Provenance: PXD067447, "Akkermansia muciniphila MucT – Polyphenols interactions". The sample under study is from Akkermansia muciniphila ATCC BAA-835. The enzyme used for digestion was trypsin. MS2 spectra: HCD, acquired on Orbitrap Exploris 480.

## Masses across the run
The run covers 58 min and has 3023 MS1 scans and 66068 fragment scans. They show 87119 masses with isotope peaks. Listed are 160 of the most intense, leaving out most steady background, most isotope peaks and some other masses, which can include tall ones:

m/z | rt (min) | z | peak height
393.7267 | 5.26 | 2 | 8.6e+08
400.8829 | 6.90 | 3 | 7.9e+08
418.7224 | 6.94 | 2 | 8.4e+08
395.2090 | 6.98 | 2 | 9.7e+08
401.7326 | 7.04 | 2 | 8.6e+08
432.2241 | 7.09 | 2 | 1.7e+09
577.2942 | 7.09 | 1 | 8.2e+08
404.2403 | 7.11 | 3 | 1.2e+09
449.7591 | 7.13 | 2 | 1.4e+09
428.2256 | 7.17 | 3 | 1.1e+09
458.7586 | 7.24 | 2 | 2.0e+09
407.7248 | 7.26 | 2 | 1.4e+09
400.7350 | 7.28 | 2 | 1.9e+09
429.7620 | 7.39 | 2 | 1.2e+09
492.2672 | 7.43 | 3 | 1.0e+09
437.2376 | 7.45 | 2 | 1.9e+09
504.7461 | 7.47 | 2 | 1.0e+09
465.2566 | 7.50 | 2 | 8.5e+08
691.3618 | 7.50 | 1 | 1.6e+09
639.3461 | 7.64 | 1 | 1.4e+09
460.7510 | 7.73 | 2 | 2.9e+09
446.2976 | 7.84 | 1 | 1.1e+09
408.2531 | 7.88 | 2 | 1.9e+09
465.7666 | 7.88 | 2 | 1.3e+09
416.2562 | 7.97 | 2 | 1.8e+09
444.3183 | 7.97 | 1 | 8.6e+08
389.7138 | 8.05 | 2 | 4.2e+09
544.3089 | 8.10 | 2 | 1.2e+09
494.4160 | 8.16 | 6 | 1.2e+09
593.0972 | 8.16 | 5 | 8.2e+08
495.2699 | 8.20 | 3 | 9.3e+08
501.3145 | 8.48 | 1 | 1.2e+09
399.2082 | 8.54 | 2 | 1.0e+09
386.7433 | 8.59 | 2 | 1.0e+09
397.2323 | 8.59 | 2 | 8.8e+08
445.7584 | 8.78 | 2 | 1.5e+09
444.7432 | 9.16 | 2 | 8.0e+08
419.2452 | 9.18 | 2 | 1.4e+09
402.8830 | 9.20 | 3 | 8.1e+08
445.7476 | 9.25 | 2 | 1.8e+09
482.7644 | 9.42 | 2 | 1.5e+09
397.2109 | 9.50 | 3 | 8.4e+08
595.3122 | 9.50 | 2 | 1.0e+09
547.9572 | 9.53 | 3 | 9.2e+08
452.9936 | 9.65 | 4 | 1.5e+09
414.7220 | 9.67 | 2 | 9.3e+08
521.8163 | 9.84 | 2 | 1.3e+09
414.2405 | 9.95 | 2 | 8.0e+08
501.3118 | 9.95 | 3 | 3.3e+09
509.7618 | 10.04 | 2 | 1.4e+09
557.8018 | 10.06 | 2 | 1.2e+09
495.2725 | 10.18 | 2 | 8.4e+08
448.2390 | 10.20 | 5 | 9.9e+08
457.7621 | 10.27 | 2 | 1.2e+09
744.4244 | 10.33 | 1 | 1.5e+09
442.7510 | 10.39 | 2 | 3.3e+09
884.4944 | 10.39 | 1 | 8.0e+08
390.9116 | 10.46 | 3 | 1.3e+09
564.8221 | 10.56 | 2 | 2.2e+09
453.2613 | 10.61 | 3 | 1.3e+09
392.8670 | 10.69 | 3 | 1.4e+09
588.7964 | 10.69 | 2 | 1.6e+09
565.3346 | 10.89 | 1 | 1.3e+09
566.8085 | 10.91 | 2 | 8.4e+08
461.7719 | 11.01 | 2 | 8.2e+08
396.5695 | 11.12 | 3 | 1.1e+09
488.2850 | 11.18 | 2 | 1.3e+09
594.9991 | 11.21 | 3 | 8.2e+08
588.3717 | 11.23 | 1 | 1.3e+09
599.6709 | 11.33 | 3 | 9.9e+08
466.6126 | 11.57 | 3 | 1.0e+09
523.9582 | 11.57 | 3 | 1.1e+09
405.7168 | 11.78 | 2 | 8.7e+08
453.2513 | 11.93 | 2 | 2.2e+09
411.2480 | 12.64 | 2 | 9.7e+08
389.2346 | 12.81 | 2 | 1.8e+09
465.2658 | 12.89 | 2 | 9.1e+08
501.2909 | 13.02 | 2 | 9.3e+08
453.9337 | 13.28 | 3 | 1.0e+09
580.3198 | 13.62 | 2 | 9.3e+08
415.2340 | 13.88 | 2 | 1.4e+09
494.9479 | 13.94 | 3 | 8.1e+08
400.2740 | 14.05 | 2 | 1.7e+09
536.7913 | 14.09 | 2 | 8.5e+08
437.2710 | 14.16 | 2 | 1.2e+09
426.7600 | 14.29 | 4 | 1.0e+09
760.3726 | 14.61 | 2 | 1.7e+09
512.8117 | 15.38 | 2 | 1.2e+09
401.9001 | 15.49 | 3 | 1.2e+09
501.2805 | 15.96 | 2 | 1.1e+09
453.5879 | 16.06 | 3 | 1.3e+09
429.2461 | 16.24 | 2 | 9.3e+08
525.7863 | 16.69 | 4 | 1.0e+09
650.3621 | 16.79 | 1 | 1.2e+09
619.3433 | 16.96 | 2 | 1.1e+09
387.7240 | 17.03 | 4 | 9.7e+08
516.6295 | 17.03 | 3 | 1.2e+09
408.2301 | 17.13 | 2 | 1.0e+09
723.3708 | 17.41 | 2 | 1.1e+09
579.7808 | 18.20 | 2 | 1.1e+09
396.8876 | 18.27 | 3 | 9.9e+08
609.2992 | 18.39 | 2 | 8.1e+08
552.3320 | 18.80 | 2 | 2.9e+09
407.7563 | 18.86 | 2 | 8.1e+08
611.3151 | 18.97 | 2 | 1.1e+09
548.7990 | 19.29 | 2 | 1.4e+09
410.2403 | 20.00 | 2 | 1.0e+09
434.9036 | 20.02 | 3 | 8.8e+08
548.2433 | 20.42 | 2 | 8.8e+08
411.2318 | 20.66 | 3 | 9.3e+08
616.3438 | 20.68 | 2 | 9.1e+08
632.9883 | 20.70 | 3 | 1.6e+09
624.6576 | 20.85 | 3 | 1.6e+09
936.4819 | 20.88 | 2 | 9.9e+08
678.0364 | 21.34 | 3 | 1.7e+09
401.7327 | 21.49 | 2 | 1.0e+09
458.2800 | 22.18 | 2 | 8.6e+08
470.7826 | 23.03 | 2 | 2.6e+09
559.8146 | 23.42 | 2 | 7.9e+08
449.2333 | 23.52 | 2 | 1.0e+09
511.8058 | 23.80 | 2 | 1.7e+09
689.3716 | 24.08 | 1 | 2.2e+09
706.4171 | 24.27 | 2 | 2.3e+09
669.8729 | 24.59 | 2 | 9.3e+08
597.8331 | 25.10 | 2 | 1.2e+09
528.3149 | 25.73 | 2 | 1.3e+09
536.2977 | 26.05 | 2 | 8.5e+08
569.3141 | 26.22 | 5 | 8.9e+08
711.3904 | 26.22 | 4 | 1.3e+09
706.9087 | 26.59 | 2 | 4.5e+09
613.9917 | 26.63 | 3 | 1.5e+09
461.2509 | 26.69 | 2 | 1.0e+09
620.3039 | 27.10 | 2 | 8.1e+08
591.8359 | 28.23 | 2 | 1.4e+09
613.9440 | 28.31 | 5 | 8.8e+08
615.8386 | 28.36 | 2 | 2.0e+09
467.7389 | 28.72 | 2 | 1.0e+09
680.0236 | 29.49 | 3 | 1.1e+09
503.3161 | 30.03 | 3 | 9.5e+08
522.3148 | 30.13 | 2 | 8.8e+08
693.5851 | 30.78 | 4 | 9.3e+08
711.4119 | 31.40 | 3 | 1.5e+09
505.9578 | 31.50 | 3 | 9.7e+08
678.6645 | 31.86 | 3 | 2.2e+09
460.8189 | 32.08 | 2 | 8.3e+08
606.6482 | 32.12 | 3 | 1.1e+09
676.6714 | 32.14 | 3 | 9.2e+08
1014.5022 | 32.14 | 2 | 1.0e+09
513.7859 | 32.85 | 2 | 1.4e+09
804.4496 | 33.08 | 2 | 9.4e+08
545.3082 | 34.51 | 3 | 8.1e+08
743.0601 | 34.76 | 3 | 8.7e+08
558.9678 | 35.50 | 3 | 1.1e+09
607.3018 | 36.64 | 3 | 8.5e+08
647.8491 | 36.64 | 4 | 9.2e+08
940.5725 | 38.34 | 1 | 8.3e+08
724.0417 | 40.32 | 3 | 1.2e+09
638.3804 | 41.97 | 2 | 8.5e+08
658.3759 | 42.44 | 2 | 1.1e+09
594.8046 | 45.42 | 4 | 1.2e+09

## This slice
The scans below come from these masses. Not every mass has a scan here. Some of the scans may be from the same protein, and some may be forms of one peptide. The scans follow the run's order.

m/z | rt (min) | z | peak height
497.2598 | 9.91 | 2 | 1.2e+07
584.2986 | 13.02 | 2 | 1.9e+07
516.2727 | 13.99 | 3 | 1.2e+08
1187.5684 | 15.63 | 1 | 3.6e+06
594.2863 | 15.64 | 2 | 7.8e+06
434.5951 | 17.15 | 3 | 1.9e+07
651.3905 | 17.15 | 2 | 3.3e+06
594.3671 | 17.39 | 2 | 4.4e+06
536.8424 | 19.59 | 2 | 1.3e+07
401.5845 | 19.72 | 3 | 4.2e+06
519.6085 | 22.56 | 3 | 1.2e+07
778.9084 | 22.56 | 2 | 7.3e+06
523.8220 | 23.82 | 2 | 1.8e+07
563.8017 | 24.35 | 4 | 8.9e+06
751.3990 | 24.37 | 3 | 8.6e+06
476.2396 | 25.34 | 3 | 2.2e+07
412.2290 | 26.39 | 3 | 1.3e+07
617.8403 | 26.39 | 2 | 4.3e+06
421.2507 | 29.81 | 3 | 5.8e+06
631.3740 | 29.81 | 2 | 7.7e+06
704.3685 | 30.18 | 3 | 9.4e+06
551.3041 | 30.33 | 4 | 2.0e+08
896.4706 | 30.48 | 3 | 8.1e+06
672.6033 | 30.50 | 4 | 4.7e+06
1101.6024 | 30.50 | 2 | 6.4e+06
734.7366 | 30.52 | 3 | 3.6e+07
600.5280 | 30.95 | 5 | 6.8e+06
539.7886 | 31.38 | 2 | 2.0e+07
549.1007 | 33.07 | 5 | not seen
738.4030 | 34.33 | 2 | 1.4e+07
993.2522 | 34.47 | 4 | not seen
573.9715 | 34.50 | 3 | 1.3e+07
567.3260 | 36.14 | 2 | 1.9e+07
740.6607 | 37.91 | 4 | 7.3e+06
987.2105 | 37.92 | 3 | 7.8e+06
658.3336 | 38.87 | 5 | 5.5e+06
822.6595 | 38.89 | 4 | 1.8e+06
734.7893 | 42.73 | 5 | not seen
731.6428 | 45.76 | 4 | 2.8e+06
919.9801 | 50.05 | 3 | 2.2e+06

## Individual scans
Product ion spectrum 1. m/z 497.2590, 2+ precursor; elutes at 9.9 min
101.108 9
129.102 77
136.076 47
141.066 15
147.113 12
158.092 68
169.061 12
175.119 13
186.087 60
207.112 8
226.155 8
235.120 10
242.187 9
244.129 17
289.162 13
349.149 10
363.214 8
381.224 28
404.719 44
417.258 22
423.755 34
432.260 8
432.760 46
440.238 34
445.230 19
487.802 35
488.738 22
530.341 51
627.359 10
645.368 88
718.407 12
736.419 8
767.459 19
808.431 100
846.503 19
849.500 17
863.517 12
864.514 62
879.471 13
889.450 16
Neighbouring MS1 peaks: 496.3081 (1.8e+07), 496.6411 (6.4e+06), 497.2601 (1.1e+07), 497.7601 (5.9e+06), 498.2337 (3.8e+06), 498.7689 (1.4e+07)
Explained peaks: 175.119: y1; 289.162: y2; 417.258: y3; 530.341: y4; 645.368: y5; 808.431: y6; 404.719: y6²⁺; 879.471: y7; 440.238: y7²⁺; 186.087: b2; 349.149: b3; 627.359: y5-H2O; 169.061: b2-NH3; 158.092: a2; 242.187: LK internal; 101.108: K immonium; 136.076: Y immonium
Rank 1: NAYDLKNR - 0.99
Protein: Glycosyl transferase family 51 (Amuc_2122, B2UPQ3)

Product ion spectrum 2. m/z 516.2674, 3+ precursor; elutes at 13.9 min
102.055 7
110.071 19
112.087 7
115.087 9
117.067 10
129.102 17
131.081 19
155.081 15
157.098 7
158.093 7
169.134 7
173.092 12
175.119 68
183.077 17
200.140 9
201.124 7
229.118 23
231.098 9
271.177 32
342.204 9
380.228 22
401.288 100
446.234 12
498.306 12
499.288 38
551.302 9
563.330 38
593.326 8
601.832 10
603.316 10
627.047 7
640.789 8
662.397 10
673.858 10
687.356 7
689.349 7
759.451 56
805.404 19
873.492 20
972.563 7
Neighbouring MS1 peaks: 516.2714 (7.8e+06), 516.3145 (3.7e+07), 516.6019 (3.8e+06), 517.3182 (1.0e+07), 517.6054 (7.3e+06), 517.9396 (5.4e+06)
Explained peaks: 563.330: y4; 662.397: y5; 759.451: y6; 380.228: y6²⁺; 873.492: y7; 972.563: y8; 551.302: y9²⁺; 601.832: y10²⁺; 673.858: y12²⁺; 129.102: y1-H2O; 183.077: b2-H2O; 102.055: a1; 173.092: a2; 112.087: R-NH3 immonium
Rank 1: EAGSTEVNPVYRPK - 0.99
Protein: Glycosyl transferase family 51 (Amuc_2122, B2UPQ3)

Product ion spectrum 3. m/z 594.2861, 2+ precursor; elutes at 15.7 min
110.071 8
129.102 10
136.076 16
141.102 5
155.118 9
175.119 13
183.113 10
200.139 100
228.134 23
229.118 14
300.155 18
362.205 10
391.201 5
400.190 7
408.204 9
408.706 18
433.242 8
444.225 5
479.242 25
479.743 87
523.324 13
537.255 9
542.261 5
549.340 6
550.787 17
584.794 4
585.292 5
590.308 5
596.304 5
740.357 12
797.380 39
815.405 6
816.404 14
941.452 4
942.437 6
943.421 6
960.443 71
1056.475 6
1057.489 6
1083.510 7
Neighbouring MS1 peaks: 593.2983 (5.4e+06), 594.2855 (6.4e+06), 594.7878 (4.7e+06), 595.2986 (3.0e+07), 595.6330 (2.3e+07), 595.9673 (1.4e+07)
Explained peaks: 362.205: y3; 433.242: y4; 596.304: y5; 740.357: y7; 797.380: y8; 960.443: y9; 228.134: b2; 391.201: b3; 129.102: y1-H2O; 942.437: y9-H2O; 943.421: y9-NH3; 200.139: a2; 136.076: Y immonium
Rank 1: NIYGGSYANTK - 0.90
Protein: Outer membrane autotransporter barrel domain protein (Amuc_1039, B2UQY0)

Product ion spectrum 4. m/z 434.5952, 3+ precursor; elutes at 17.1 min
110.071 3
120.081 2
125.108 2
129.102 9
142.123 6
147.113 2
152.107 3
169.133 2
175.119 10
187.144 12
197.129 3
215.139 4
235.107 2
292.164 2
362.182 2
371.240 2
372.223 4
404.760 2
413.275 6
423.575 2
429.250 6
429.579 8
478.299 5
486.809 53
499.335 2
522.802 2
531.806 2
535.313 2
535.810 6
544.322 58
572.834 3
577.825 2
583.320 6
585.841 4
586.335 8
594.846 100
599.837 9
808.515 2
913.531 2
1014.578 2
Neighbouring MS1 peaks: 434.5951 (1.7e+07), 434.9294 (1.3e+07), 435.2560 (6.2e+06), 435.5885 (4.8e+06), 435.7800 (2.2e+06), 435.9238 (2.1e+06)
Explained peaks: 175.119: y1; 371.240: y3; 499.335: y4; 413.275: y7²⁺; 486.809: y8²⁺; 544.322: y9²⁺; 594.846: y10²⁺; 215.139: b2; 808.515: y7-NH3; 404.760: y7-NH3²⁺; 478.299: y8-NH3²⁺; 535.313: y9-H2O²⁺; 535.810: y9-NH3²⁺; 585.841: y10-H2O²⁺; 586.335: y10-NH3²⁺; 197.129: b2-H2O; 913.531: b8-H2O; 187.144: a2; 120.081: F immonium
Rank 1: LTDFGIRKPVR - 0.99
Protein: Glycosyl transferase family 51 (Amuc_2122, B2UPQ3)

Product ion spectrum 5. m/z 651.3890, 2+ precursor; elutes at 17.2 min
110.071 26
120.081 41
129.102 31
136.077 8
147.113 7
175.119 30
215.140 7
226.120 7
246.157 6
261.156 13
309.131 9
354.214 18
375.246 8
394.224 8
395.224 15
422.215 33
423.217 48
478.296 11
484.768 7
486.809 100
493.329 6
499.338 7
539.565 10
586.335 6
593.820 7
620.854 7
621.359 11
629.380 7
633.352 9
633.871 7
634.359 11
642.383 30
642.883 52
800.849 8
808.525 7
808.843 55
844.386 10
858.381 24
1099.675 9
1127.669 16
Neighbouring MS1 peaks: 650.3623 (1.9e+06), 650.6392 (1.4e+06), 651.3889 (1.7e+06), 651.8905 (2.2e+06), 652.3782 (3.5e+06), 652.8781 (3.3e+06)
The same neutral mass as scan 4, in a different charge state and at about the same time. The peaks in common include scan 4's b2, y1, y4 and y8²⁺.
Explained peaks: 175.119: y1; 499.338: y4; 486.809: y8²⁺; 215.140: b2; 1127.669: b10; 354.214: y3-NH3; 808.525: y7-NH3; 478.296: y8-NH3²⁺; 586.335: y10-NH3²⁺; 1099.675: a10; 642.383: precursor-H2O²⁺; 642.883: precursor-NH3²⁺; 120.081: F immonium
Rank 1: LTDFGIRKPVR - 0.90
Protein: Glycosyl transferase family 51 (Amuc_2122, B2UPQ3)

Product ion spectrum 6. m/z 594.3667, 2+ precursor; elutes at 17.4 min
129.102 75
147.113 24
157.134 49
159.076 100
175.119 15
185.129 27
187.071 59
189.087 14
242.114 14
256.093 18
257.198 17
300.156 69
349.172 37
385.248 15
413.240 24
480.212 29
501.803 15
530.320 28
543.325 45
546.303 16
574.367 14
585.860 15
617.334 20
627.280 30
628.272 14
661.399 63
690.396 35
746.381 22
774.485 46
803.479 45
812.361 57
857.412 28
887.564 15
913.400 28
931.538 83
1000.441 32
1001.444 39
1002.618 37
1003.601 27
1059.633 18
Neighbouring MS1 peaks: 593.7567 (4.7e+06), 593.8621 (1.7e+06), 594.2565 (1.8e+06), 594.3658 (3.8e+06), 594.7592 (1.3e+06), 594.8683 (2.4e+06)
Explained peaks: 175.119: y1; 543.325: y5; 690.396: y6; 803.479: y7; 931.538: y8; 1059.633: y9; 530.320: y9²⁺; 257.198: b2; 585.860: precursor-NH3²⁺
Rank 1: KKQLFPAISR - 0.99
Protein: inorganic diphosphatase (Amuc_1225, B2URG5)
Likely co-fragmented peptide: DASTGQFMSDK [z=2] - 147.113: y1; 187.071: b2; 349.172: y3; 480.212: y4; 627.280: y5; 812.361: y7; 1000.441: y9

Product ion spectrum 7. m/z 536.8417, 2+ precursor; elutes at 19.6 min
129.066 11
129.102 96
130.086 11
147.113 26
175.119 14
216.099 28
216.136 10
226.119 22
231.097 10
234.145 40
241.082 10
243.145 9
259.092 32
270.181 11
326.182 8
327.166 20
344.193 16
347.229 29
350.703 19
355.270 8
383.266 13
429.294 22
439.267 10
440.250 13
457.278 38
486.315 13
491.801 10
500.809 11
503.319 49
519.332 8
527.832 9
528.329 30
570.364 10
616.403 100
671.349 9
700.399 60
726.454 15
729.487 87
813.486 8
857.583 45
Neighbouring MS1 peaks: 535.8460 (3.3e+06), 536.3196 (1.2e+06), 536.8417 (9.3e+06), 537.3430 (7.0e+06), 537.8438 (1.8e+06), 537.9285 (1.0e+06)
Explained peaks: 147.113: y1; 234.145: y2; 347.229: y3; 503.319: y5; 616.403: y6; 729.487: y7; 857.583: y8; 429.294: y8²⁺; 486.315: y9²⁺; 216.099: b2; 344.193: b3; 457.278: b4; 570.364: b5; 726.454: b7; 129.102: y1-H2O; 130.086: y1-NH3; 216.136: y2-H2O; 326.182: b3-H2O; 327.166: b3-NH3; 439.267: b4-H2O; 440.250: b4-NH3; 527.832: precursor-H2O²⁺; 528.329: precursor-NH3²⁺; 243.145: NK internal; 270.181: IGV internal; 355.270: KII internal; 383.266: IIGV internal
Rank 1: TNKIIGVLSK - 0.99
Protein: inorganic diphosphatase (Amuc_1225, B2URG5)

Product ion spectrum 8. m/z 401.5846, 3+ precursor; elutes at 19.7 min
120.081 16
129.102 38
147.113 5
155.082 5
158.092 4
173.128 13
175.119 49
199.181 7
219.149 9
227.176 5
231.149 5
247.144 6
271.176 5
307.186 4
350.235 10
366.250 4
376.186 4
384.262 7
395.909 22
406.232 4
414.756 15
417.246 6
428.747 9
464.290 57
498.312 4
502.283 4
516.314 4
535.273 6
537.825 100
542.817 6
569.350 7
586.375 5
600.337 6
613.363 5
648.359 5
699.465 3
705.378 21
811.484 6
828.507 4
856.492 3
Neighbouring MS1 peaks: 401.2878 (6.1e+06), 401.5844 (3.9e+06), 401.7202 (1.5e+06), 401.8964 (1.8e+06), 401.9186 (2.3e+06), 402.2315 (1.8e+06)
Explained peaks: 175.119: y1; 586.375: y5; 699.465: y6; 350.235: y6²⁺; 828.507: y7; 414.756: y7²⁺; 464.290: y8²⁺; 537.825: y9²⁺; 158.092: y1-NH3; 498.312: y4-NH3; 569.350: y5-NH3; 811.484: y7-NH3; 600.337: b5-NH3; 395.909: precursor-NH3³⁺; 219.149: FV-CO internal; 247.144: FV internal; 376.186: FVE internal; 120.081: F immonium
Rank 1: KFVEIALARR - 0.99
Protein: Glycosyl transferase family 51 (Amuc_2122, B2UPQ3)

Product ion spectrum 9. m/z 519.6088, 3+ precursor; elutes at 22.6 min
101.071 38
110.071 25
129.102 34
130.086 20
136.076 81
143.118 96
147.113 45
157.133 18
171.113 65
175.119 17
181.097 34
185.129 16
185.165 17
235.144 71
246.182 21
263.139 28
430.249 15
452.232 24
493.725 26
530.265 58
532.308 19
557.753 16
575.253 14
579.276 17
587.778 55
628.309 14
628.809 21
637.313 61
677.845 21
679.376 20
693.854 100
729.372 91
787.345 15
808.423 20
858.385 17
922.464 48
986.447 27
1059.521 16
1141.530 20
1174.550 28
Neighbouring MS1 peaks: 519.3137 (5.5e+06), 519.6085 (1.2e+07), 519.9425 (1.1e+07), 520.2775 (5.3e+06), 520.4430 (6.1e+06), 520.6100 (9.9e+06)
Explained peaks: 147.113: y1; 246.182: y2; 532.308: y5; 679.376: y6; 808.423: y7; 922.464: y8; 1059.521: y9; 530.265: y9²⁺; 1174.550: y10; 587.778: y10²⁺; 637.313: y11²⁺; 693.854: y12²⁺; 729.372: y13²⁺; 171.113: b2; 129.102: y1-H2O; 130.086: y1-NH3; 628.309: y11-H2O²⁺; 143.118: a2; 157.133: AL-CO internal; 185.129: AL internal; 101.071: Q immonium; 110.071: H immonium; 628.809: y11-H2O²⁺+i
Rank 1: VALVDHNEFSQAVK - 0.99
Protein: inorganic diphosphatase (Amuc_1225, B2URG5)

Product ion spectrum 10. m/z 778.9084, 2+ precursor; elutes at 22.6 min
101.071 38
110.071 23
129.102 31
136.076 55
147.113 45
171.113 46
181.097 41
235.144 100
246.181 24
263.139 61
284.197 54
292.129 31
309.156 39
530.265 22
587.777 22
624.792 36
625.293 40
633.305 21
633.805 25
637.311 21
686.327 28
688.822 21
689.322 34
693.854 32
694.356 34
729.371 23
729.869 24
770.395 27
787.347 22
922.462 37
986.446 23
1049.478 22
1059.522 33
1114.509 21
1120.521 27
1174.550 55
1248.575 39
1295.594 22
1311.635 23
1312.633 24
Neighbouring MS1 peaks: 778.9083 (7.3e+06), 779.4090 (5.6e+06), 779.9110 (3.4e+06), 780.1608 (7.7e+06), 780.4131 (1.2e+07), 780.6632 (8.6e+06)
Same neutral mass as scan 9, at another charge and at about the same time. Recurring here: scan 9's y8, y9, y9²⁺, y10, y10²⁺, y11²⁺, y12²⁺ and y13²⁺.
Explained peaks: 147.113: y1; 246.181: y2; 922.462: y8; 1059.522: y9; 530.265: y9²⁺; 1174.550: y10; 587.777: y10²⁺; 637.311: y11²⁺; 693.854: y12²⁺; 729.371: y13²⁺; 171.113: b2; 284.197: b3; 1311.635: b12; 129.102: y1-H2O; 770.395: precursor-NH3²⁺; 101.071: Q immonium; 110.071: H immonium; 694.356: y12²⁺+i; 729.869: y13²⁺+i; 1312.633: b12+i
Rank 1: VALVDHNEFSQAVK - 0.99
Protein: inorganic diphosphatase (Amuc_1225, B2URG5)

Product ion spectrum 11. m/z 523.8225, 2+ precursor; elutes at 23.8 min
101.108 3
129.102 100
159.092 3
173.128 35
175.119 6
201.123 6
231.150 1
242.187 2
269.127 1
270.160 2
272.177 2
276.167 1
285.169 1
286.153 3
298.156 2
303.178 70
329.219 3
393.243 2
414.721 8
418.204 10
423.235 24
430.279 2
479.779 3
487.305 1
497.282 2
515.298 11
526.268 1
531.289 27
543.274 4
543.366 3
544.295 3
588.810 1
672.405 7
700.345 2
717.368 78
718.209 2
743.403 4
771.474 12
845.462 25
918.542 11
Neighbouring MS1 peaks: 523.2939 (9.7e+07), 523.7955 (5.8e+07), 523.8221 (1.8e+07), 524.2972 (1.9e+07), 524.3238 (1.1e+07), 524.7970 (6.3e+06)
Against scan 8, the neutral mass is about 156.10 Da lighter. Shared peaks include that scan's y1. Moved by the same mass: that scan's y5 to 430.279 (y4 here), y6 to 543.366 (y5 here), y7 to 672.405 (y6 here).
Explained peaks: 175.119: y1; 430.279: y4; 543.366: y5; 672.405: y6; 771.474: y7; 918.542: y8; 276.167: b2; 101.108: a1
Rank 1: KFVEIALAR - 0.90
Protein: Glycosyl transferase family 51 (Amuc_2122, B2UPQ3)
Likely co-fragmented peptide: SLKWLDQR [z=2] - 201.123: b2; 303.178: y2; 329.219: b3; 418.204: y3; 515.298: b4; 531.289: y4; 717.368: y5; 845.462: y6

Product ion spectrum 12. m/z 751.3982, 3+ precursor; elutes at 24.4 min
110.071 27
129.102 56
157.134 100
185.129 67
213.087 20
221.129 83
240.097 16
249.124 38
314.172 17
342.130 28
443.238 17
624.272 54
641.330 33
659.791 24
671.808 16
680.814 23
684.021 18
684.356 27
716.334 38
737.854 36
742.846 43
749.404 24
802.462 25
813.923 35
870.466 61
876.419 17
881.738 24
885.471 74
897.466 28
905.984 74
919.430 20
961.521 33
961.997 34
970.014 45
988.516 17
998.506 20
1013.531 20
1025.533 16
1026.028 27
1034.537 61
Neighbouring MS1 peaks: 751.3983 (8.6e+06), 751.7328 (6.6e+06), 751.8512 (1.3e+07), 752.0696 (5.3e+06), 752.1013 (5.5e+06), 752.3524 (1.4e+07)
Explained peaks: 885.471: y7; 443.238: y7²⁺; 1013.531: y8; 749.404: y12²⁺; 813.923: y13²⁺; 870.466: y14²⁺; 905.984: y15²⁺; 970.014: y16²⁺; 1034.537: y17²⁺; 185.129: b2; 314.172: b3; 129.102: y1-H2O; 897.466: y15-NH3²⁺; 1025.533: y17-H2O²⁺; 1026.028: y17-NH3²⁺; 157.134: a2; 110.071: H immonium
Rank 1: ALEQALENIEKQPGYRHQK - 0.90
Protein: Glycosyl transferase family 51 (Amuc_2122, B2UPQ3)

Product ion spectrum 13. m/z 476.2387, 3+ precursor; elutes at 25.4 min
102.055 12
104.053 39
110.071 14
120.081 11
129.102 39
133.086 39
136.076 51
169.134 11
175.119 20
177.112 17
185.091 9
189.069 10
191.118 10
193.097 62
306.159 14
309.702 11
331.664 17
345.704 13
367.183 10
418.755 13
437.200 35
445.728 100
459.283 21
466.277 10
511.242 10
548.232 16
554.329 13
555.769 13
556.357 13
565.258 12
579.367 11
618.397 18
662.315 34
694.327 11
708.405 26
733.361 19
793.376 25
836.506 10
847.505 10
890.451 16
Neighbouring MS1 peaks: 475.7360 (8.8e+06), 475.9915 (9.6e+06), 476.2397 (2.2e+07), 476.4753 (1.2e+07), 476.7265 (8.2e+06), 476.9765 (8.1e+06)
Explained peaks: 618.397: y5; 309.702: y5²⁺; 847.505: y8; 189.069: b2; 129.102: y1-H2O; 102.055: E immonium; 104.053: M immonium; 120.081: F immonium
Rank 1: MGMEMGTAPFVKK - 0.90
Protein: Glycosyl transferase family 51 (Amuc_2122, B2UPQ3)

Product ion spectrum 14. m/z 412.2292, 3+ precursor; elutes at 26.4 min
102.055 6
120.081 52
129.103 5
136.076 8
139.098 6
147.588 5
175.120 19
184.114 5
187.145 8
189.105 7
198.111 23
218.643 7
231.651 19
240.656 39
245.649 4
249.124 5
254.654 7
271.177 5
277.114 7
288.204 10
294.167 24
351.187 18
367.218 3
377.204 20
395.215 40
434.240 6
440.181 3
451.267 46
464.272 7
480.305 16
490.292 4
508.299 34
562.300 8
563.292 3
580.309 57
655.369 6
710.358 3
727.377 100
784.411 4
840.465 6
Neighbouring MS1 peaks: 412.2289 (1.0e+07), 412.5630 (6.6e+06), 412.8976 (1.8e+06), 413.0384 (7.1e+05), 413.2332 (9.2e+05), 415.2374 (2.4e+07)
Explained peaks: 175.120: y1; 288.204: y2; 451.267: y3; 580.309: y4; 727.377: y5; 840.465: y6; 294.167: b2; 147.588: b2²⁺; 395.215: b3; 198.111: b3²⁺; 508.299: b4; 254.654: b4²⁺; 655.369: b5; 784.411: b6; 271.177: y2-NH3; 434.240: y3-NH3; 562.300: y4-H2O; 710.358: y5-NH3; 377.204: b3-H2O; 189.105: b3-H2O²⁺; 490.292: b4-H2O; 245.649: b4-H2O²⁺; 367.218: a3; 480.305: a4; 440.181: FEY internal; 102.055: E immonium; 120.081: F immonium; 136.076: Y immonium
Rank 1: RHTIFEYLR - 0.99
Protein: Glycosyl transferase family 51 (Amuc_2122, B2UPQ3)

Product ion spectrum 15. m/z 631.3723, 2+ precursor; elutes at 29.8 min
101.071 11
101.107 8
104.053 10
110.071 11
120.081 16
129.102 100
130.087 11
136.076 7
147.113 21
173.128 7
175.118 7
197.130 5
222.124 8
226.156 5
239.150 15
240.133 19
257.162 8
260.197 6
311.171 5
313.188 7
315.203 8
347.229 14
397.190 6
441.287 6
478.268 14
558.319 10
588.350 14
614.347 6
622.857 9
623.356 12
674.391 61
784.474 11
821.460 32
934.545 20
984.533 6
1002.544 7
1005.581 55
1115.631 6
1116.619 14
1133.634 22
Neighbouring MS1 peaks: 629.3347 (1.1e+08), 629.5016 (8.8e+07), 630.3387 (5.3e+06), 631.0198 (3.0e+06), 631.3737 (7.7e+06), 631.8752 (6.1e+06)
Explained peaks: 147.113: y1; 260.197: y2; 347.229: y3; 478.268: y4; 674.391: y6; 821.460: y7; 934.545: y8; 1005.581: y9; 1133.634: y10; 257.162: b2; 441.287: b4; 588.350: b5; 784.474: b7; 1002.544: b9; 1115.631: b10; 558.319: b10²⁺; 129.102: y1-H2O; 130.087: y1-NH3; 1116.619: y10-NH3; 239.150: b2-H2O; 240.133: b2-NH3; 311.171: b3-NH3; 984.533: b9-H2O; 101.107: a1; 622.857: precursor-NH3²⁺; 197.130: PV internal; 313.188: QAL internal; 101.071: Q immonium; 104.053: M immonium; 120.081: F immonium; 623.356: precursor-NH3²⁺+i
Rank 1: KQALFPVMSIK - 0.99
Protein: inorganic diphosphatase (Amuc_1225, B2URG5)

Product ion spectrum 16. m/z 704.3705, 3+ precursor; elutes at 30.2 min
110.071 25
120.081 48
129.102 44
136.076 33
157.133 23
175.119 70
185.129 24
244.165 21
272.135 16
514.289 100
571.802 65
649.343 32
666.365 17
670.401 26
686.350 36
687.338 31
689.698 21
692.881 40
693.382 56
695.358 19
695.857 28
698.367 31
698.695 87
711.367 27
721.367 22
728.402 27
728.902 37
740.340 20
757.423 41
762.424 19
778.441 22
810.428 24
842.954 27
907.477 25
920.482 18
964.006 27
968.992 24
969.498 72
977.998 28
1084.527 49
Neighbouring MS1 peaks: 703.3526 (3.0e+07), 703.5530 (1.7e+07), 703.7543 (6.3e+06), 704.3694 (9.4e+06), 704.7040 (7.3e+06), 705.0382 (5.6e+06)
Explained peaks: 175.119: y1; 666.365: y5; 514.289: y8²⁺; 571.802: y9²⁺; 721.367: y12²⁺; 920.482: y16²⁺; 977.998: y17²⁺; 272.135: b2; 757.423: b7; 969.498: b9; 1084.527: b10; 968.992: b17²⁺; 649.343: y5-NH3; 762.424: y6-NH3; 698.367: precursor-H2O³⁺; 698.695: precursor-NH3³⁺; 120.081: F immonium; 136.076: Y immonium
Rank 1: RDVISVSPDDTFLTAYRR - 0.90
Protein: inorganic diphosphatase (Amuc_1225, B2URG5)

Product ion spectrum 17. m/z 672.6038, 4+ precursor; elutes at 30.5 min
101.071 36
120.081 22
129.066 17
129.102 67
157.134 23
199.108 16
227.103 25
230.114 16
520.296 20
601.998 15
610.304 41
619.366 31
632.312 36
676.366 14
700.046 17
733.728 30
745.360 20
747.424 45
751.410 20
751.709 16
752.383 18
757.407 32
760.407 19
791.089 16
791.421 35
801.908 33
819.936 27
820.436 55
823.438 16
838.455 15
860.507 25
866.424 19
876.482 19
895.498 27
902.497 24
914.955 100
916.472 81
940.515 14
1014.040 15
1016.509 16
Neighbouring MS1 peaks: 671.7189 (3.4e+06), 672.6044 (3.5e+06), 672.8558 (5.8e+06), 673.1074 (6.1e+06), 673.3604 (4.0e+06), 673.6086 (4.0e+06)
Explained peaks: 632.312: y6; 760.407: y7; 751.410: y14²⁺; 819.936: y15²⁺; 876.482: y16²⁺; 940.515: y17²⁺; 1014.040: y18²⁺; 676.366: y18³⁺; 700.046: y19³⁺; 733.728: y20³⁺; 757.407: y21³⁺; 791.089: y22³⁺; 129.066: b2; 230.114: b3; 101.071: a2; 120.081: F immonium; 791.421: y22³⁺+i
Rank 1: GATSTATAFQLHNILNSSLKNGSAQR - 0.99
Protein: Glycosyl transferase family 51 (Amuc_2122, B2UPQ3)

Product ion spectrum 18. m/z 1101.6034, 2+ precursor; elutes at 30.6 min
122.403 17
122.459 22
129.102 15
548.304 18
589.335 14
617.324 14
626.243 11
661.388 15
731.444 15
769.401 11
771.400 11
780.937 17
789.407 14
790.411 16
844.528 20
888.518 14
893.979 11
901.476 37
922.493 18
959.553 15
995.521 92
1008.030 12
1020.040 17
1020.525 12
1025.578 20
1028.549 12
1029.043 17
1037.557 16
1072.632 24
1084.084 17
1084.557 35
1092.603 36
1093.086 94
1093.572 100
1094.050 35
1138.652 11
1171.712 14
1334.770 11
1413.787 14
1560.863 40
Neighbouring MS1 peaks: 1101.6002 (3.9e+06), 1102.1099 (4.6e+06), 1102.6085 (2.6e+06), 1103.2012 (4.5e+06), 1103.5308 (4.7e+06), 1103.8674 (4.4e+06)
Explained peaks: 548.304: y5; 661.388: y6; 888.518: y8; 1025.578: y9; 1138.652: y10; 1413.787: y12; 1037.557: y20²⁺; 617.324: b7; 789.407: b9; 771.400: b15²⁺; 1028.549: b20²⁺; 129.102: y1-H2O; 1029.043: y20-NH3²⁺; 1020.040: b20-NH3²⁺; 589.335: a7; 1092.603: precursor-H2O²⁺; 1093.086: precursor-NH3²⁺
Rank 1: KGATSTATAFQLHNILNSSLK - 0.90
Protein: Glycosyl transferase family 51 (Amuc_2122, B2UPQ3)

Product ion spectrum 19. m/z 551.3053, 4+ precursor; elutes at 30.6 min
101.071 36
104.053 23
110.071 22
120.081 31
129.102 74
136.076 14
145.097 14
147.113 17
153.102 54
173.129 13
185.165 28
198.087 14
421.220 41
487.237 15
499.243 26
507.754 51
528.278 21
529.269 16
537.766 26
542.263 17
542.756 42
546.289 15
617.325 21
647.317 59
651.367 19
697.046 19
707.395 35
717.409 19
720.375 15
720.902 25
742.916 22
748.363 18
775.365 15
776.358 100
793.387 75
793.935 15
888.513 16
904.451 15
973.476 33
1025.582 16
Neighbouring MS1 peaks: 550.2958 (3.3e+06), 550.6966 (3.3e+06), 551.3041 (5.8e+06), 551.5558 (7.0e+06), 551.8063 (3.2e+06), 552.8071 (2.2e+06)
Same neutral mass as scan 18, at another charge and at about the same time. The peaks in common include that scan's b7, y8 and y9.
Explained peaks: 147.113: y1; 888.513: y8; 1025.582: y9; 707.395: y12²⁺; 742.916: y13²⁺; 546.289: b6; 617.325: b7; 129.102: y1-H2O; 120.081: b3-H2O²⁺; 528.278: b6-H2O; 101.071: Q immonium; 110.071: H immonium
Rank 1: KGATSTATAFQLHNILNSSLK - 0.90
Protein: Glycosyl transferase family 51 (Amuc_2122, B2UPQ3)

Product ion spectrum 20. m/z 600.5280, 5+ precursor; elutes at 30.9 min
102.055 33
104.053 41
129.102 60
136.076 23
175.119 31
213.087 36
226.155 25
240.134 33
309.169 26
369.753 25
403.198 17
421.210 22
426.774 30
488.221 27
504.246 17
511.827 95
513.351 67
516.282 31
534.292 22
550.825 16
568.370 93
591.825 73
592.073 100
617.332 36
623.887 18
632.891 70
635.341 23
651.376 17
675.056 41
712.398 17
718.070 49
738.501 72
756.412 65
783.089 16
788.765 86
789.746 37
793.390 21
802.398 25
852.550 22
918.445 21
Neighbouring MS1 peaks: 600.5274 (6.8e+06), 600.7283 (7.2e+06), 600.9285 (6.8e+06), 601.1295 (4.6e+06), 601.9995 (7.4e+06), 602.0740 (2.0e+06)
Explained peaks: 175.119: y1; 513.351: y4; 738.501: y6; 369.753: y6²⁺; 852.550: y7; 426.774: y7²⁺; 511.827: y9²⁺; 568.370: y10²⁺; 632.891: y11²⁺; 651.376: y17³⁺; 675.056: y18³⁺; 718.070: y19³⁺; 756.412: y20³⁺; 788.765: y21³⁺; 421.210: b3; 534.292: b4; 635.341: b5; 802.398: b14²⁺; 623.887: y11-H2O²⁺; 240.134: b2-H2O; 403.198: b3-H2O; 516.282: b4-H2O; 617.332: b5-H2O; 309.169: b5-H2O²⁺; 793.390: b14-H2O²⁺; 102.055: a1; 213.087: PD internal; 226.155: PK internal; 104.053: M immonium; 136.076: Y immonium
Rank 1: EKYITPDEAERLSAMELGLNPKPLKR - 0.99
Protein: Glycosyl transferase family 51 (Amuc_2122, B2UPQ3)

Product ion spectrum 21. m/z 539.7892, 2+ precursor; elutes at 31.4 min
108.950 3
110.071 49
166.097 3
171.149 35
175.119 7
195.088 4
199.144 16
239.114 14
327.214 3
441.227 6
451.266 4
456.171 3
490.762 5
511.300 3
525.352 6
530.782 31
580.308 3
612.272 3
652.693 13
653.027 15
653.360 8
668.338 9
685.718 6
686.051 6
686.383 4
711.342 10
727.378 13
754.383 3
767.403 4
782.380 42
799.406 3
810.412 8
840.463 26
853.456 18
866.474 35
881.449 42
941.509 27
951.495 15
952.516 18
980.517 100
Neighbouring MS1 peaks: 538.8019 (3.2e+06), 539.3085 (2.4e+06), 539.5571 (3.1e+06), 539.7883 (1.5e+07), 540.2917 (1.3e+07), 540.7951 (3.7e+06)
Against scan 14, the neutral mass is about 156.10 Da lighter. The peaks in common include that scan's y1, y3, y4, y5 and y6. Moved by the same mass: that scan's b3 to 239.114 (b2 here).
Explained peaks: 175.119: y1; 451.266: y3; 580.308: y4; 727.378: y5; 840.463: y6; 941.509: y7; 239.114: b2; 530.782: precursor-H2O²⁺; 110.071: H immonium
Rank 1: HTIFEYLR - 0.99
Protein: Glycosyl transferase family 51 (Amuc_2122, B2UPQ3)

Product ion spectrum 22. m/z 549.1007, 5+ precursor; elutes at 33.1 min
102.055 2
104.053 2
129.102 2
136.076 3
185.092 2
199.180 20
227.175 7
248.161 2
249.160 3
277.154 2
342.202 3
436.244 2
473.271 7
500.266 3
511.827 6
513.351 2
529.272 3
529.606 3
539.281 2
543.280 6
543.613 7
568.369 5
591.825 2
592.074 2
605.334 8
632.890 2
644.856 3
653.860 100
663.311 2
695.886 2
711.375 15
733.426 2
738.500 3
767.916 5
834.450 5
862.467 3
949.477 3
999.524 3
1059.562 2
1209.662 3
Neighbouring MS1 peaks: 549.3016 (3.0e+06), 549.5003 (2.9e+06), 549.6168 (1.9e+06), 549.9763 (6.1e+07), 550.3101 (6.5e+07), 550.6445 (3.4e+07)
Relative to scan 20, this peptide measures about 257.14 Da lighter. Shared peaks include scan 20's y4, y6, y9²⁺, y10²⁺ and y11²⁺. Moved by the same mass: that scan's b4 to 277.154 (b2 here).
Explained peaks: 513.351: y4; 738.500: y6; 511.827: y9²⁺; 568.369: y10²⁺; 632.890: y11²⁺; 277.154: b2; 249.160: a2; 102.055: E immonium; 104.053: M immonium; 136.076: Y immonium
Rank 1: YITPDEAERLSAMELGLNPKPLKR - 0.90
Protein: Glycosyl transferase family 51 (Amuc_2122, B2UPQ3)
Likely co-fragmented peptide: LLDPPLHEFLPQTK [z=3] - 227.175: b2; 248.161: y2; 342.202: b3; 473.271: y4; 733.426: y6; 862.467: y7; 999.524: y8; 1209.662: y10

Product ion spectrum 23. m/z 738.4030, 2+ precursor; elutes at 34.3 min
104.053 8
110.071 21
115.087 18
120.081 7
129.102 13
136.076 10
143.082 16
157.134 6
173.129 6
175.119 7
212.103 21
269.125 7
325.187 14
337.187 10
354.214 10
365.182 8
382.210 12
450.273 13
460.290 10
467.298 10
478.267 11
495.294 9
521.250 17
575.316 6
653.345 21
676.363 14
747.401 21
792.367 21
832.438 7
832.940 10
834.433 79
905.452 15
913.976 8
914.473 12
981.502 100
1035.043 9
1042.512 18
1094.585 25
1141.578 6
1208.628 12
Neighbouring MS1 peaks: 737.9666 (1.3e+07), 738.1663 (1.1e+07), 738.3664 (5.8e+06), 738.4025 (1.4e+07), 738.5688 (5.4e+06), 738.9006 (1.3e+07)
Explained peaks: 175.119: y1; 460.290: y4; 575.316: y5; 676.363: y6; 747.401: y7; 834.433: y8; 981.502: y9; 1094.585: y10; 1208.628: y11; 653.345: y12²⁺; 382.210: b4; 495.294: b5; 365.182: b4-NH3; 478.267: b5-NH3; 354.214: a4; 467.298: a5; 212.103: PN internal; 269.125: GPN internal; 325.187: PNL internal; 120.081: F immonium
Rank 1: LGPNLFSATDVVSR - 0.90
Protein: inorganic diphosphatase (Amuc_1225, B2URG5)
Likely co-fragmented peptide: AALSSMEEAEHFNSLGALYGKTVHVHLGVDTGMGR [z=5] - 143.082: b2; 521.250: y5; 792.367: y8; 905.452: y9; 1042.512: y10; 1141.578: y11

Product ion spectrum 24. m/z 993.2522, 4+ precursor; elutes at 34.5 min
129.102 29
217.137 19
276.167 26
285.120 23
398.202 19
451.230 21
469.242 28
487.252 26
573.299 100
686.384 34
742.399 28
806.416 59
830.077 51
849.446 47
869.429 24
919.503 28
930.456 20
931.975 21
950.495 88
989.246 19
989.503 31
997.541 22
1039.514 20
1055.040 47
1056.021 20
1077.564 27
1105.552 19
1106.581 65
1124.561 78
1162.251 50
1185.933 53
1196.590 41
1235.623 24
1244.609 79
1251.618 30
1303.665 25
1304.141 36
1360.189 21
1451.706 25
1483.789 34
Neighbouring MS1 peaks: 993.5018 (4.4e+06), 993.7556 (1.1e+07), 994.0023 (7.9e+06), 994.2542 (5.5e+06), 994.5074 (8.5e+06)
Explained peaks: 806.416: y7; 919.503: y8; 1077.564: y10; 1251.618: y11; 1124.561: y30³⁺; 1196.590: b10; 869.429: b23³⁺; 1360.189: b24²⁺; 487.252: y9-NH3²⁺; 217.137: a2
Rank 1: MLPEKTENRPVYVIGHQNPDTDAIC[Propionamide]SAIGNAEFLR - 0.40
Protein: inorganic diphosphatase (Amuc_1225, B2URG5), if the peptide is right

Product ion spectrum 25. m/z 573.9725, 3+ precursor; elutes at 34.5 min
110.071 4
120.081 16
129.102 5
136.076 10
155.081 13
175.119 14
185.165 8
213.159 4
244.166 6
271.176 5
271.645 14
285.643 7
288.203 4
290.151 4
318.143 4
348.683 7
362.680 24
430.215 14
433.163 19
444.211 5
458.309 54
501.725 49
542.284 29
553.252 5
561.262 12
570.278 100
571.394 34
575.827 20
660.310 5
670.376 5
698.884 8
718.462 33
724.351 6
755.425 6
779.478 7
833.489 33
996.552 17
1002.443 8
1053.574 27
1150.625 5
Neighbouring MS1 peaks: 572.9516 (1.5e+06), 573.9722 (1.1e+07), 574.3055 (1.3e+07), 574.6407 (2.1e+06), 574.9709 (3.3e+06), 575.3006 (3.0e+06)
Explained peaks: 175.119: y1; 288.203: y2; 458.309: y4; 571.394: y5; 718.462: y6; 833.489: y7; 996.552: y8; 1053.574: y9; 1150.625: y10; 570.278: b4; 285.643: b4²⁺; 724.351: b6; 362.680: b6²⁺; 444.211: b7²⁺; 1002.443: b8; 501.725: b8²⁺; 660.310: b11²⁺; 271.176: y2-NH3; 553.252: b4-NH3; 542.284: a4; 155.081: PG internal; 318.143: PGY internal; 110.071: H immonium; 120.081: F immonium; 136.076: Y immonium
Rank 1: FREHPGYDFLGILR - 0.99
Protein: Glycosyl transferase family 51 (Amuc_2122, B2UPQ3)

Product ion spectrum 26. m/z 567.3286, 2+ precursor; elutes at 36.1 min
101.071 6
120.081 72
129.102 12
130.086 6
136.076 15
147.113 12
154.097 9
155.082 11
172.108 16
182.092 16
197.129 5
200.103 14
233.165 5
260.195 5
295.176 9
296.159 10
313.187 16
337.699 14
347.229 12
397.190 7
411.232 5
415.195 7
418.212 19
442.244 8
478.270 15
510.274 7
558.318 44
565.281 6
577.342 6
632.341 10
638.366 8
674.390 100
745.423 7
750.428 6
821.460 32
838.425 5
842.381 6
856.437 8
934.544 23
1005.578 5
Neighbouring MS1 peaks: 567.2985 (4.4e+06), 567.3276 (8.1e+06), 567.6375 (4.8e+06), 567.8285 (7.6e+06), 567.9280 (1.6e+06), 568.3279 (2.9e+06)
Against scan 15, this peptide measures about 128.09 Da lighter. The peaks in common include that scan's y1, y2, y3, y4, y6, y7, y8 and y9.
Explained peaks: 147.113: y1; 260.195: y2; 347.229: y3; 478.270: y4; 577.342: y5; 674.390: y6; 337.699: y6²⁺; 821.460: y7; 411.232: y7²⁺; 934.544: y8; 1005.578: y9; 200.103: b2; 313.187: b3; 129.102: y1-H2O; 130.086: y1-NH3; 182.092: b2-H2O; 295.176: b3-H2O; 296.159: b3-NH3; 442.244: b4-H2O; 638.366: b6-H2O; 856.437: b8-H2O; 101.071: a1; 172.108: a2; 558.318: precursor-H2O²⁺; 197.129: PV internal; 120.081: F immonium
Rank 1: QALFPVMSIK - 0.90
Protein: inorganic diphosphatase (Amuc_1225, B2URG5)

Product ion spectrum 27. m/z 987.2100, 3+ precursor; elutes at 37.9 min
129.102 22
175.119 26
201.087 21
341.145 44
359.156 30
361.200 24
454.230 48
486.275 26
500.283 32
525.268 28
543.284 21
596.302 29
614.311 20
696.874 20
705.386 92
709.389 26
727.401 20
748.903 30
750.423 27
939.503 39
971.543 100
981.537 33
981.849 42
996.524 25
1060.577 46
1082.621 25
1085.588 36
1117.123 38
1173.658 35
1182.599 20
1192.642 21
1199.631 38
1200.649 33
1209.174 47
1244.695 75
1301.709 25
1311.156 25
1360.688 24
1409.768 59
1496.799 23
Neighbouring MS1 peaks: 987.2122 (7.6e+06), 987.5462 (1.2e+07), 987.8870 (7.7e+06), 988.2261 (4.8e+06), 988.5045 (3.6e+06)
Explained peaks: 175.119: y1; 361.200: y2; 971.543: y8; 486.275: y8²⁺; 1085.588: y9; 1199.631: y10; 1409.768: y12; 705.386: y12²⁺; 1496.799: y13; 748.903: y13²⁺; 939.503: y17²⁺; 996.524: y18²⁺; 1060.577: y19²⁺; 1117.123: y20²⁺; 1173.658: y21²⁺; 1209.174: y22²⁺; 1244.695: y23²⁺; 201.087: b2; 359.156: b4; 543.284: b6; 614.311: b7; 727.401: b8; 1082.621: b11; 1182.599: y10-NH3; 696.874: y12-NH3²⁺; 341.145: b4-H2O; 454.230: b5-H2O; 525.268: b6-H2O; 596.302: b7-H2O; 709.389: b8-H2O; 981.537: precursor-NH3³⁺
Rank 1: EAASIAALIKNPNGLSPLNNPASNLKWR - 0.99
Protein: Glycosyl transferase family 51 (Amuc_2122, B2UPQ3)

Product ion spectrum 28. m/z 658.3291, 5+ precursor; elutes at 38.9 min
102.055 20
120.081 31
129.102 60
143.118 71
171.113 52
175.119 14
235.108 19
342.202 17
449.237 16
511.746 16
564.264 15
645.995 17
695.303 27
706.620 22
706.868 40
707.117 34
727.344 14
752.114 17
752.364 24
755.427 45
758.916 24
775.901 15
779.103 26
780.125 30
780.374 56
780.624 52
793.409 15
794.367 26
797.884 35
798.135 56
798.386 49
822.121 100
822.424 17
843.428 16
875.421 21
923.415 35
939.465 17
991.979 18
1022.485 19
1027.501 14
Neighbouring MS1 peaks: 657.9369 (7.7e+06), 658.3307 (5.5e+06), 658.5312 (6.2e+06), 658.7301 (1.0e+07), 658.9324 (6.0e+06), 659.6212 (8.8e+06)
Explained peaks: 175.119: y1; 449.237: y3; 564.264: y4; 695.303: y5; 794.367: y6; 923.415: y7; 1022.485: y8; 511.746: y8²⁺; 875.421: y15²⁺; 939.465: y16²⁺; 171.113: b2; 143.118: a2; 342.202: EIV internal; 102.055: E immonium; 120.081: F immonium
Rank 1: VALVDHNEFSQAVKGVEEAEIVEVMDHHR - 0.90
Protein: inorganic diphosphatase (Amuc_1225, B2URG5)

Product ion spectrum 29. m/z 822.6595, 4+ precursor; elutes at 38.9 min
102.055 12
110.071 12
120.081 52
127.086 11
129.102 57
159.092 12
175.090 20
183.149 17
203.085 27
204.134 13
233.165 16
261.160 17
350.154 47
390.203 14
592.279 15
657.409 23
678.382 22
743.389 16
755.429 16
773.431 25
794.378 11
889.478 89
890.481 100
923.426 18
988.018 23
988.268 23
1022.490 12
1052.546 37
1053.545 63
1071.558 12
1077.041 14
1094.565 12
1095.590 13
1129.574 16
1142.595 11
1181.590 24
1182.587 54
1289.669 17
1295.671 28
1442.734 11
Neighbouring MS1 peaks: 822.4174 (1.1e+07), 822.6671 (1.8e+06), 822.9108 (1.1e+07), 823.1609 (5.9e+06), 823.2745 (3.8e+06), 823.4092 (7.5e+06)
The same neutral mass as scan 28, at another charge and at about the same time. Recurring here: that scan's y6, y7 and y8.
Explained peaks: 794.378: y6; 923.426: y7; 1022.490: y8; 1077.041: b20²⁺; 102.055: E immonium; 110.071: H immonium; 120.081: F immonium
Rank 1: VALVDHNEFSQAVKGVEEAEIVEVMDHHR - 0.60
Protein: inorganic diphosphatase (Amuc_1225, B2URG5), if the peptide is right

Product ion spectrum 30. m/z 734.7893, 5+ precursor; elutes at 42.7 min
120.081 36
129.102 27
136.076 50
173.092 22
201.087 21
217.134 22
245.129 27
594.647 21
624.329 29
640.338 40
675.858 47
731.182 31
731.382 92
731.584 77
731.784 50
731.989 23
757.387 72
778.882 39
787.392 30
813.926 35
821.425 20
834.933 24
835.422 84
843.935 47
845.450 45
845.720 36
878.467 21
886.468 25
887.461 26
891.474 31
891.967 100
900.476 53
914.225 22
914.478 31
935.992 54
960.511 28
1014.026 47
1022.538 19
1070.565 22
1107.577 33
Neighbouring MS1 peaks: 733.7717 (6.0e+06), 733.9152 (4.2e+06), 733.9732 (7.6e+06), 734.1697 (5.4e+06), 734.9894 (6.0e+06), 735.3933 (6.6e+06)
Explained peaks: 960.511: y9; 1107.577: y10; 640.338: y12²⁺; 675.858: y13²⁺; 757.387: y14²⁺; 813.926: y15²⁺; 887.461: y16²⁺; 935.992: y17²⁺; 624.329: y17³⁺; 787.392: b15²⁺; 843.935: b16²⁺; 900.476: b17²⁺; 1022.538: b19²⁺; 878.467: y16-H2O²⁺; 778.882: b15-NH3²⁺; 834.933: b16-H2O²⁺; 835.422: b16-NH3²⁺; 891.474: b17-H2O²⁺; 891.967: b17-NH3²⁺; 1014.026: b19-NH3²⁺; 1070.565: b20-NH3²⁺; 731.182: precursor-H2O⁵⁺; 731.382: precursor-NH3⁵⁺; 173.092: TA internal; 217.134: PF-CO internal; 245.129: PF internal; 120.081: F immonium; 136.076: Y immonium; 731.584: precursor-NH3⁵⁺+i; 731.784: precursor-NH3⁵⁺+2i; 731.989: precursor-NH3⁵⁺+3i
Rank 1: QYDAIRDGARPTGTAILPFLYATAFDTGKSPVTR - 0.90
Protein: Glycosyl transferase family 51 (Amuc_2122, B2UPQ3)

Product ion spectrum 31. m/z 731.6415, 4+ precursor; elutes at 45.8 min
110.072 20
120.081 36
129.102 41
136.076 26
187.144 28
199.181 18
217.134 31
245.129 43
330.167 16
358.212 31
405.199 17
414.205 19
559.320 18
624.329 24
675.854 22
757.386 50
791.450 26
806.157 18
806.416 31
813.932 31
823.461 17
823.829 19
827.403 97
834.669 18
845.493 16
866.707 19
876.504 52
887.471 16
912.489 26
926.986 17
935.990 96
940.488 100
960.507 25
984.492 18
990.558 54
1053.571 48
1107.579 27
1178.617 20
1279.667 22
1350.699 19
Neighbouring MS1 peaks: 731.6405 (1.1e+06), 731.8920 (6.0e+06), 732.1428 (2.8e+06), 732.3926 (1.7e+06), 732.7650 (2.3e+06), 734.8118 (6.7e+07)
Relative to scan 30, this peptide measures about 746.37 Da lighter. The peaks in common include that scan's y9, y10, y13²⁺, y14²⁺, y15²⁺, y16²⁺, y17²⁺ and y17³⁺. Moved by the same mass, divided by the ion's charge: scan 30's b15²⁺ to 414.205 (b9²⁺ here).
Explained peaks: 559.320: y5; 845.493: y8; 960.507: y9; 1107.579: y10; 1178.617: y11; 1279.667: y12; 1350.699: y13; 675.854: y13²⁺; 757.386: y14²⁺; 813.932: y15²⁺; 887.471: y16²⁺; 935.990: y17²⁺; 624.329: y17³⁺; 827.403: b9; 414.205: b9²⁺; 940.488: b10; 1053.571: b11; 358.212: y3-NH3; 926.986: y17-H2O²⁺; 405.199: b9-H2O²⁺; 912.489: a10; 217.134: PF-CO internal; 245.129: PF internal; 120.081: F immonium; 136.076: Y immonium
Rank 1: DGARPTGTAILPFLYATAFDTGKSPVTR - 0.90
Protein: Glycosyl transferase family 51 (Amuc_2122, B2UPQ3)

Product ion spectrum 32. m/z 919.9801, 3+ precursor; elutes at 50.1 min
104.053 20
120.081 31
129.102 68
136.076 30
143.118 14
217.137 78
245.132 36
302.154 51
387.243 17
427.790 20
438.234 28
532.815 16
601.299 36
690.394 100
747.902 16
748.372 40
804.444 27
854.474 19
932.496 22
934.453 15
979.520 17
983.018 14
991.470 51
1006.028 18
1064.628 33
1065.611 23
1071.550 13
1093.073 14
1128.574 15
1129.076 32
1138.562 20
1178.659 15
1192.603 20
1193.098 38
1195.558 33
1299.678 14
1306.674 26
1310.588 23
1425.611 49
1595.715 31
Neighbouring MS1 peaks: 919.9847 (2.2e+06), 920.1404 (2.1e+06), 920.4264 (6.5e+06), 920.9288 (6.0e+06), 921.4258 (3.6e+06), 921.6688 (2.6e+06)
Explained peaks: none
Rank 1: none found
Part of the spectrum fits: MLGLDDGFGWFYYQK [z=2] - 245.132: b2; 302.154: b3; 438.234: y3; 601.299: y4; 748.372: y5; 991.470: y7; 1195.558: y9; 1310.588: y10; 1425.611: y11; 1595.715: y13

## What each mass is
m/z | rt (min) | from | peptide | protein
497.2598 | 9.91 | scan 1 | NAYDLKNR | Glycosyl transferase family 51 (B2UPQ3)
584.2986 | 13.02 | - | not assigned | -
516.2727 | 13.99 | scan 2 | EAGSTEVNPVYRPK | Glycosyl transferase family 51 (B2UPQ3)
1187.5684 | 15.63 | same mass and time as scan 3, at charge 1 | NIYGGSYANTK | Outer membrane autotransporter barrel domain protein (B2UQY0)
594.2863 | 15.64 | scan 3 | NIYGGSYANTK | Outer membrane autotransporter barrel domain protein (B2UQY0)
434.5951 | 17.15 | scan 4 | LTDFGIRKPVR | Glycosyl transferase family 51 (B2UPQ3)
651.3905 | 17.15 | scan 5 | LTDFGIRKPVR | Glycosyl transferase family 51 (B2UPQ3)
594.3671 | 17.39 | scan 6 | KKQLFPAISR | inorganic diphosphatase (B2URG5)
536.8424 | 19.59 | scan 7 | TNKIIGVLSK | inorganic diphosphatase (B2URG5)
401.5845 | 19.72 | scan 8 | KFVEIALARR | Glycosyl transferase family 51 (B2UPQ3)
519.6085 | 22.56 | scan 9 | VALVDHNEFSQAVK | inorganic diphosphatase (B2URG5)
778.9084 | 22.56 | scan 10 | VALVDHNEFSQAVK | inorganic diphosphatase (B2URG5)
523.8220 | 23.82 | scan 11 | KFVEIALAR | Glycosyl transferase family 51 (B2UPQ3)
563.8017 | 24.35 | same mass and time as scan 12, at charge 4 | ALEQALENIEKQPGYRHQK | Glycosyl transferase family 51 (B2UPQ3)
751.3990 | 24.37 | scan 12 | ALEQALENIEKQPGYRHQK | Glycosyl transferase family 51 (B2UPQ3)
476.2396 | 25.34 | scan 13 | MGMEMGTAPFVKK | Glycosyl transferase family 51 (B2UPQ3)
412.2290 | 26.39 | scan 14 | RHTIFEYLR | Glycosyl transferase family 51 (B2UPQ3)
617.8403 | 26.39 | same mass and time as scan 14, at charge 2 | RHTIFEYLR | Glycosyl transferase family 51 (B2UPQ3)
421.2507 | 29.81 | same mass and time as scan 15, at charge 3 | KQALFPVMSIK | inorganic diphosphatase (B2URG5)
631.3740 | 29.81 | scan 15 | KQALFPVMSIK | inorganic diphosphatase (B2URG5)
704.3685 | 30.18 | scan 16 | RDVISVSPDDTFLTAYRR | inorganic diphosphatase (B2URG5)
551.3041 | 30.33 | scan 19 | KGATSTATAFQLHNILNSSLK | Glycosyl transferase family 51 (B2UPQ3)
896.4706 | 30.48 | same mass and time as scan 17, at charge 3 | GATSTATAFQLHNILNSSLKNGSAQR | Glycosyl transferase family 51 (B2UPQ3)
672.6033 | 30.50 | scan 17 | GATSTATAFQLHNILNSSLKNGSAQR | Glycosyl transferase family 51 (B2UPQ3)
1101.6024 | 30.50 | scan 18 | KGATSTATAFQLHNILNSSLK | Glycosyl transferase family 51 (B2UPQ3)
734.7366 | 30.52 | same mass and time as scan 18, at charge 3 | KGATSTATAFQLHNILNSSLK | Glycosyl transferase family 51 (B2UPQ3)
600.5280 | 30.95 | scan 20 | EKYITPDEAERLSAMELGLNPKPLKR | Glycosyl transferase family 51 (B2UPQ3)
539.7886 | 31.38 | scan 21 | HTIFEYLR | Glycosyl transferase family 51 (B2UPQ3)
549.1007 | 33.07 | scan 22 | YITPDEAERLSAMELGLNPKPLKR | Glycosyl transferase family 51 (B2UPQ3)
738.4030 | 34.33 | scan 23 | LGPNLFSATDVVSR | inorganic diphosphatase (B2URG5)
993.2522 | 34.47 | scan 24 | MLPEKTENRPVYVIGHQNPDTDAIC[Propionamide]SAIGNAEFLR (only a guess) | inorganic diphosphatase (B2URG5), if the peptide is right
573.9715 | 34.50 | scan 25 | FREHPGYDFLGILR | Glycosyl transferase family 51 (B2UPQ3)
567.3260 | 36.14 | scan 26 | QALFPVMSIK | inorganic diphosphatase (B2URG5)
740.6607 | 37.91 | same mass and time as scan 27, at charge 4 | EAASIAALIKNPNGLSPLNNPASNLKWR | Glycosyl transferase family 51 (B2UPQ3)
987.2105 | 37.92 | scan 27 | EAASIAALIKNPNGLSPLNNPASNLKWR | Glycosyl transferase family 51 (B2UPQ3)
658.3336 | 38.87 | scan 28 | VALVDHNEFSQAVKGVEEAEIVEVMDHHR | inorganic diphosphatase (B2URG5)
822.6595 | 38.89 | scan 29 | VALVDHNEFSQAVKGVEEAEIVEVMDHHR (uncertain) | inorganic diphosphatase (B2URG5), if the peptide is right
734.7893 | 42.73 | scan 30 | QYDAIRDGARPTGTAILPFLYATAFDTGKSPVTR | Glycosyl transferase family 51 (B2UPQ3)
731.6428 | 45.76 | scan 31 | DGARPTGTAILPFLYATAFDTGKSPVTR | Glycosyl transferase family 51 (B2UPQ3)
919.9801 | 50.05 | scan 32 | not assigned | -

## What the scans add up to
- Scans 1, 2, 4, 5, 8, 11, 12, 13, 14, 17, 18, 19, 20, 21, 22, 25, 27, 30 and 31: 17 peptides of Glycosyl transferase family 51 (Amuc_2122, B2UPQ3). These scans cover residues 111-124, 150-157, 169-178, 224-251, 261-286, 330-348, 390-423, 476-513, 574-600 and 713-721 of its 829 residues.
- Scans 6, 7, 9, 10, 15, 16, 23, 26 and 28: 8 peptides of inorganic diphosphatase (Amuc_1225, B2URG5). These scans cover residues 82-99, 292-312, 323-351 and 535-558 of its 563 residues. Scans 24 and 29 may belong here too.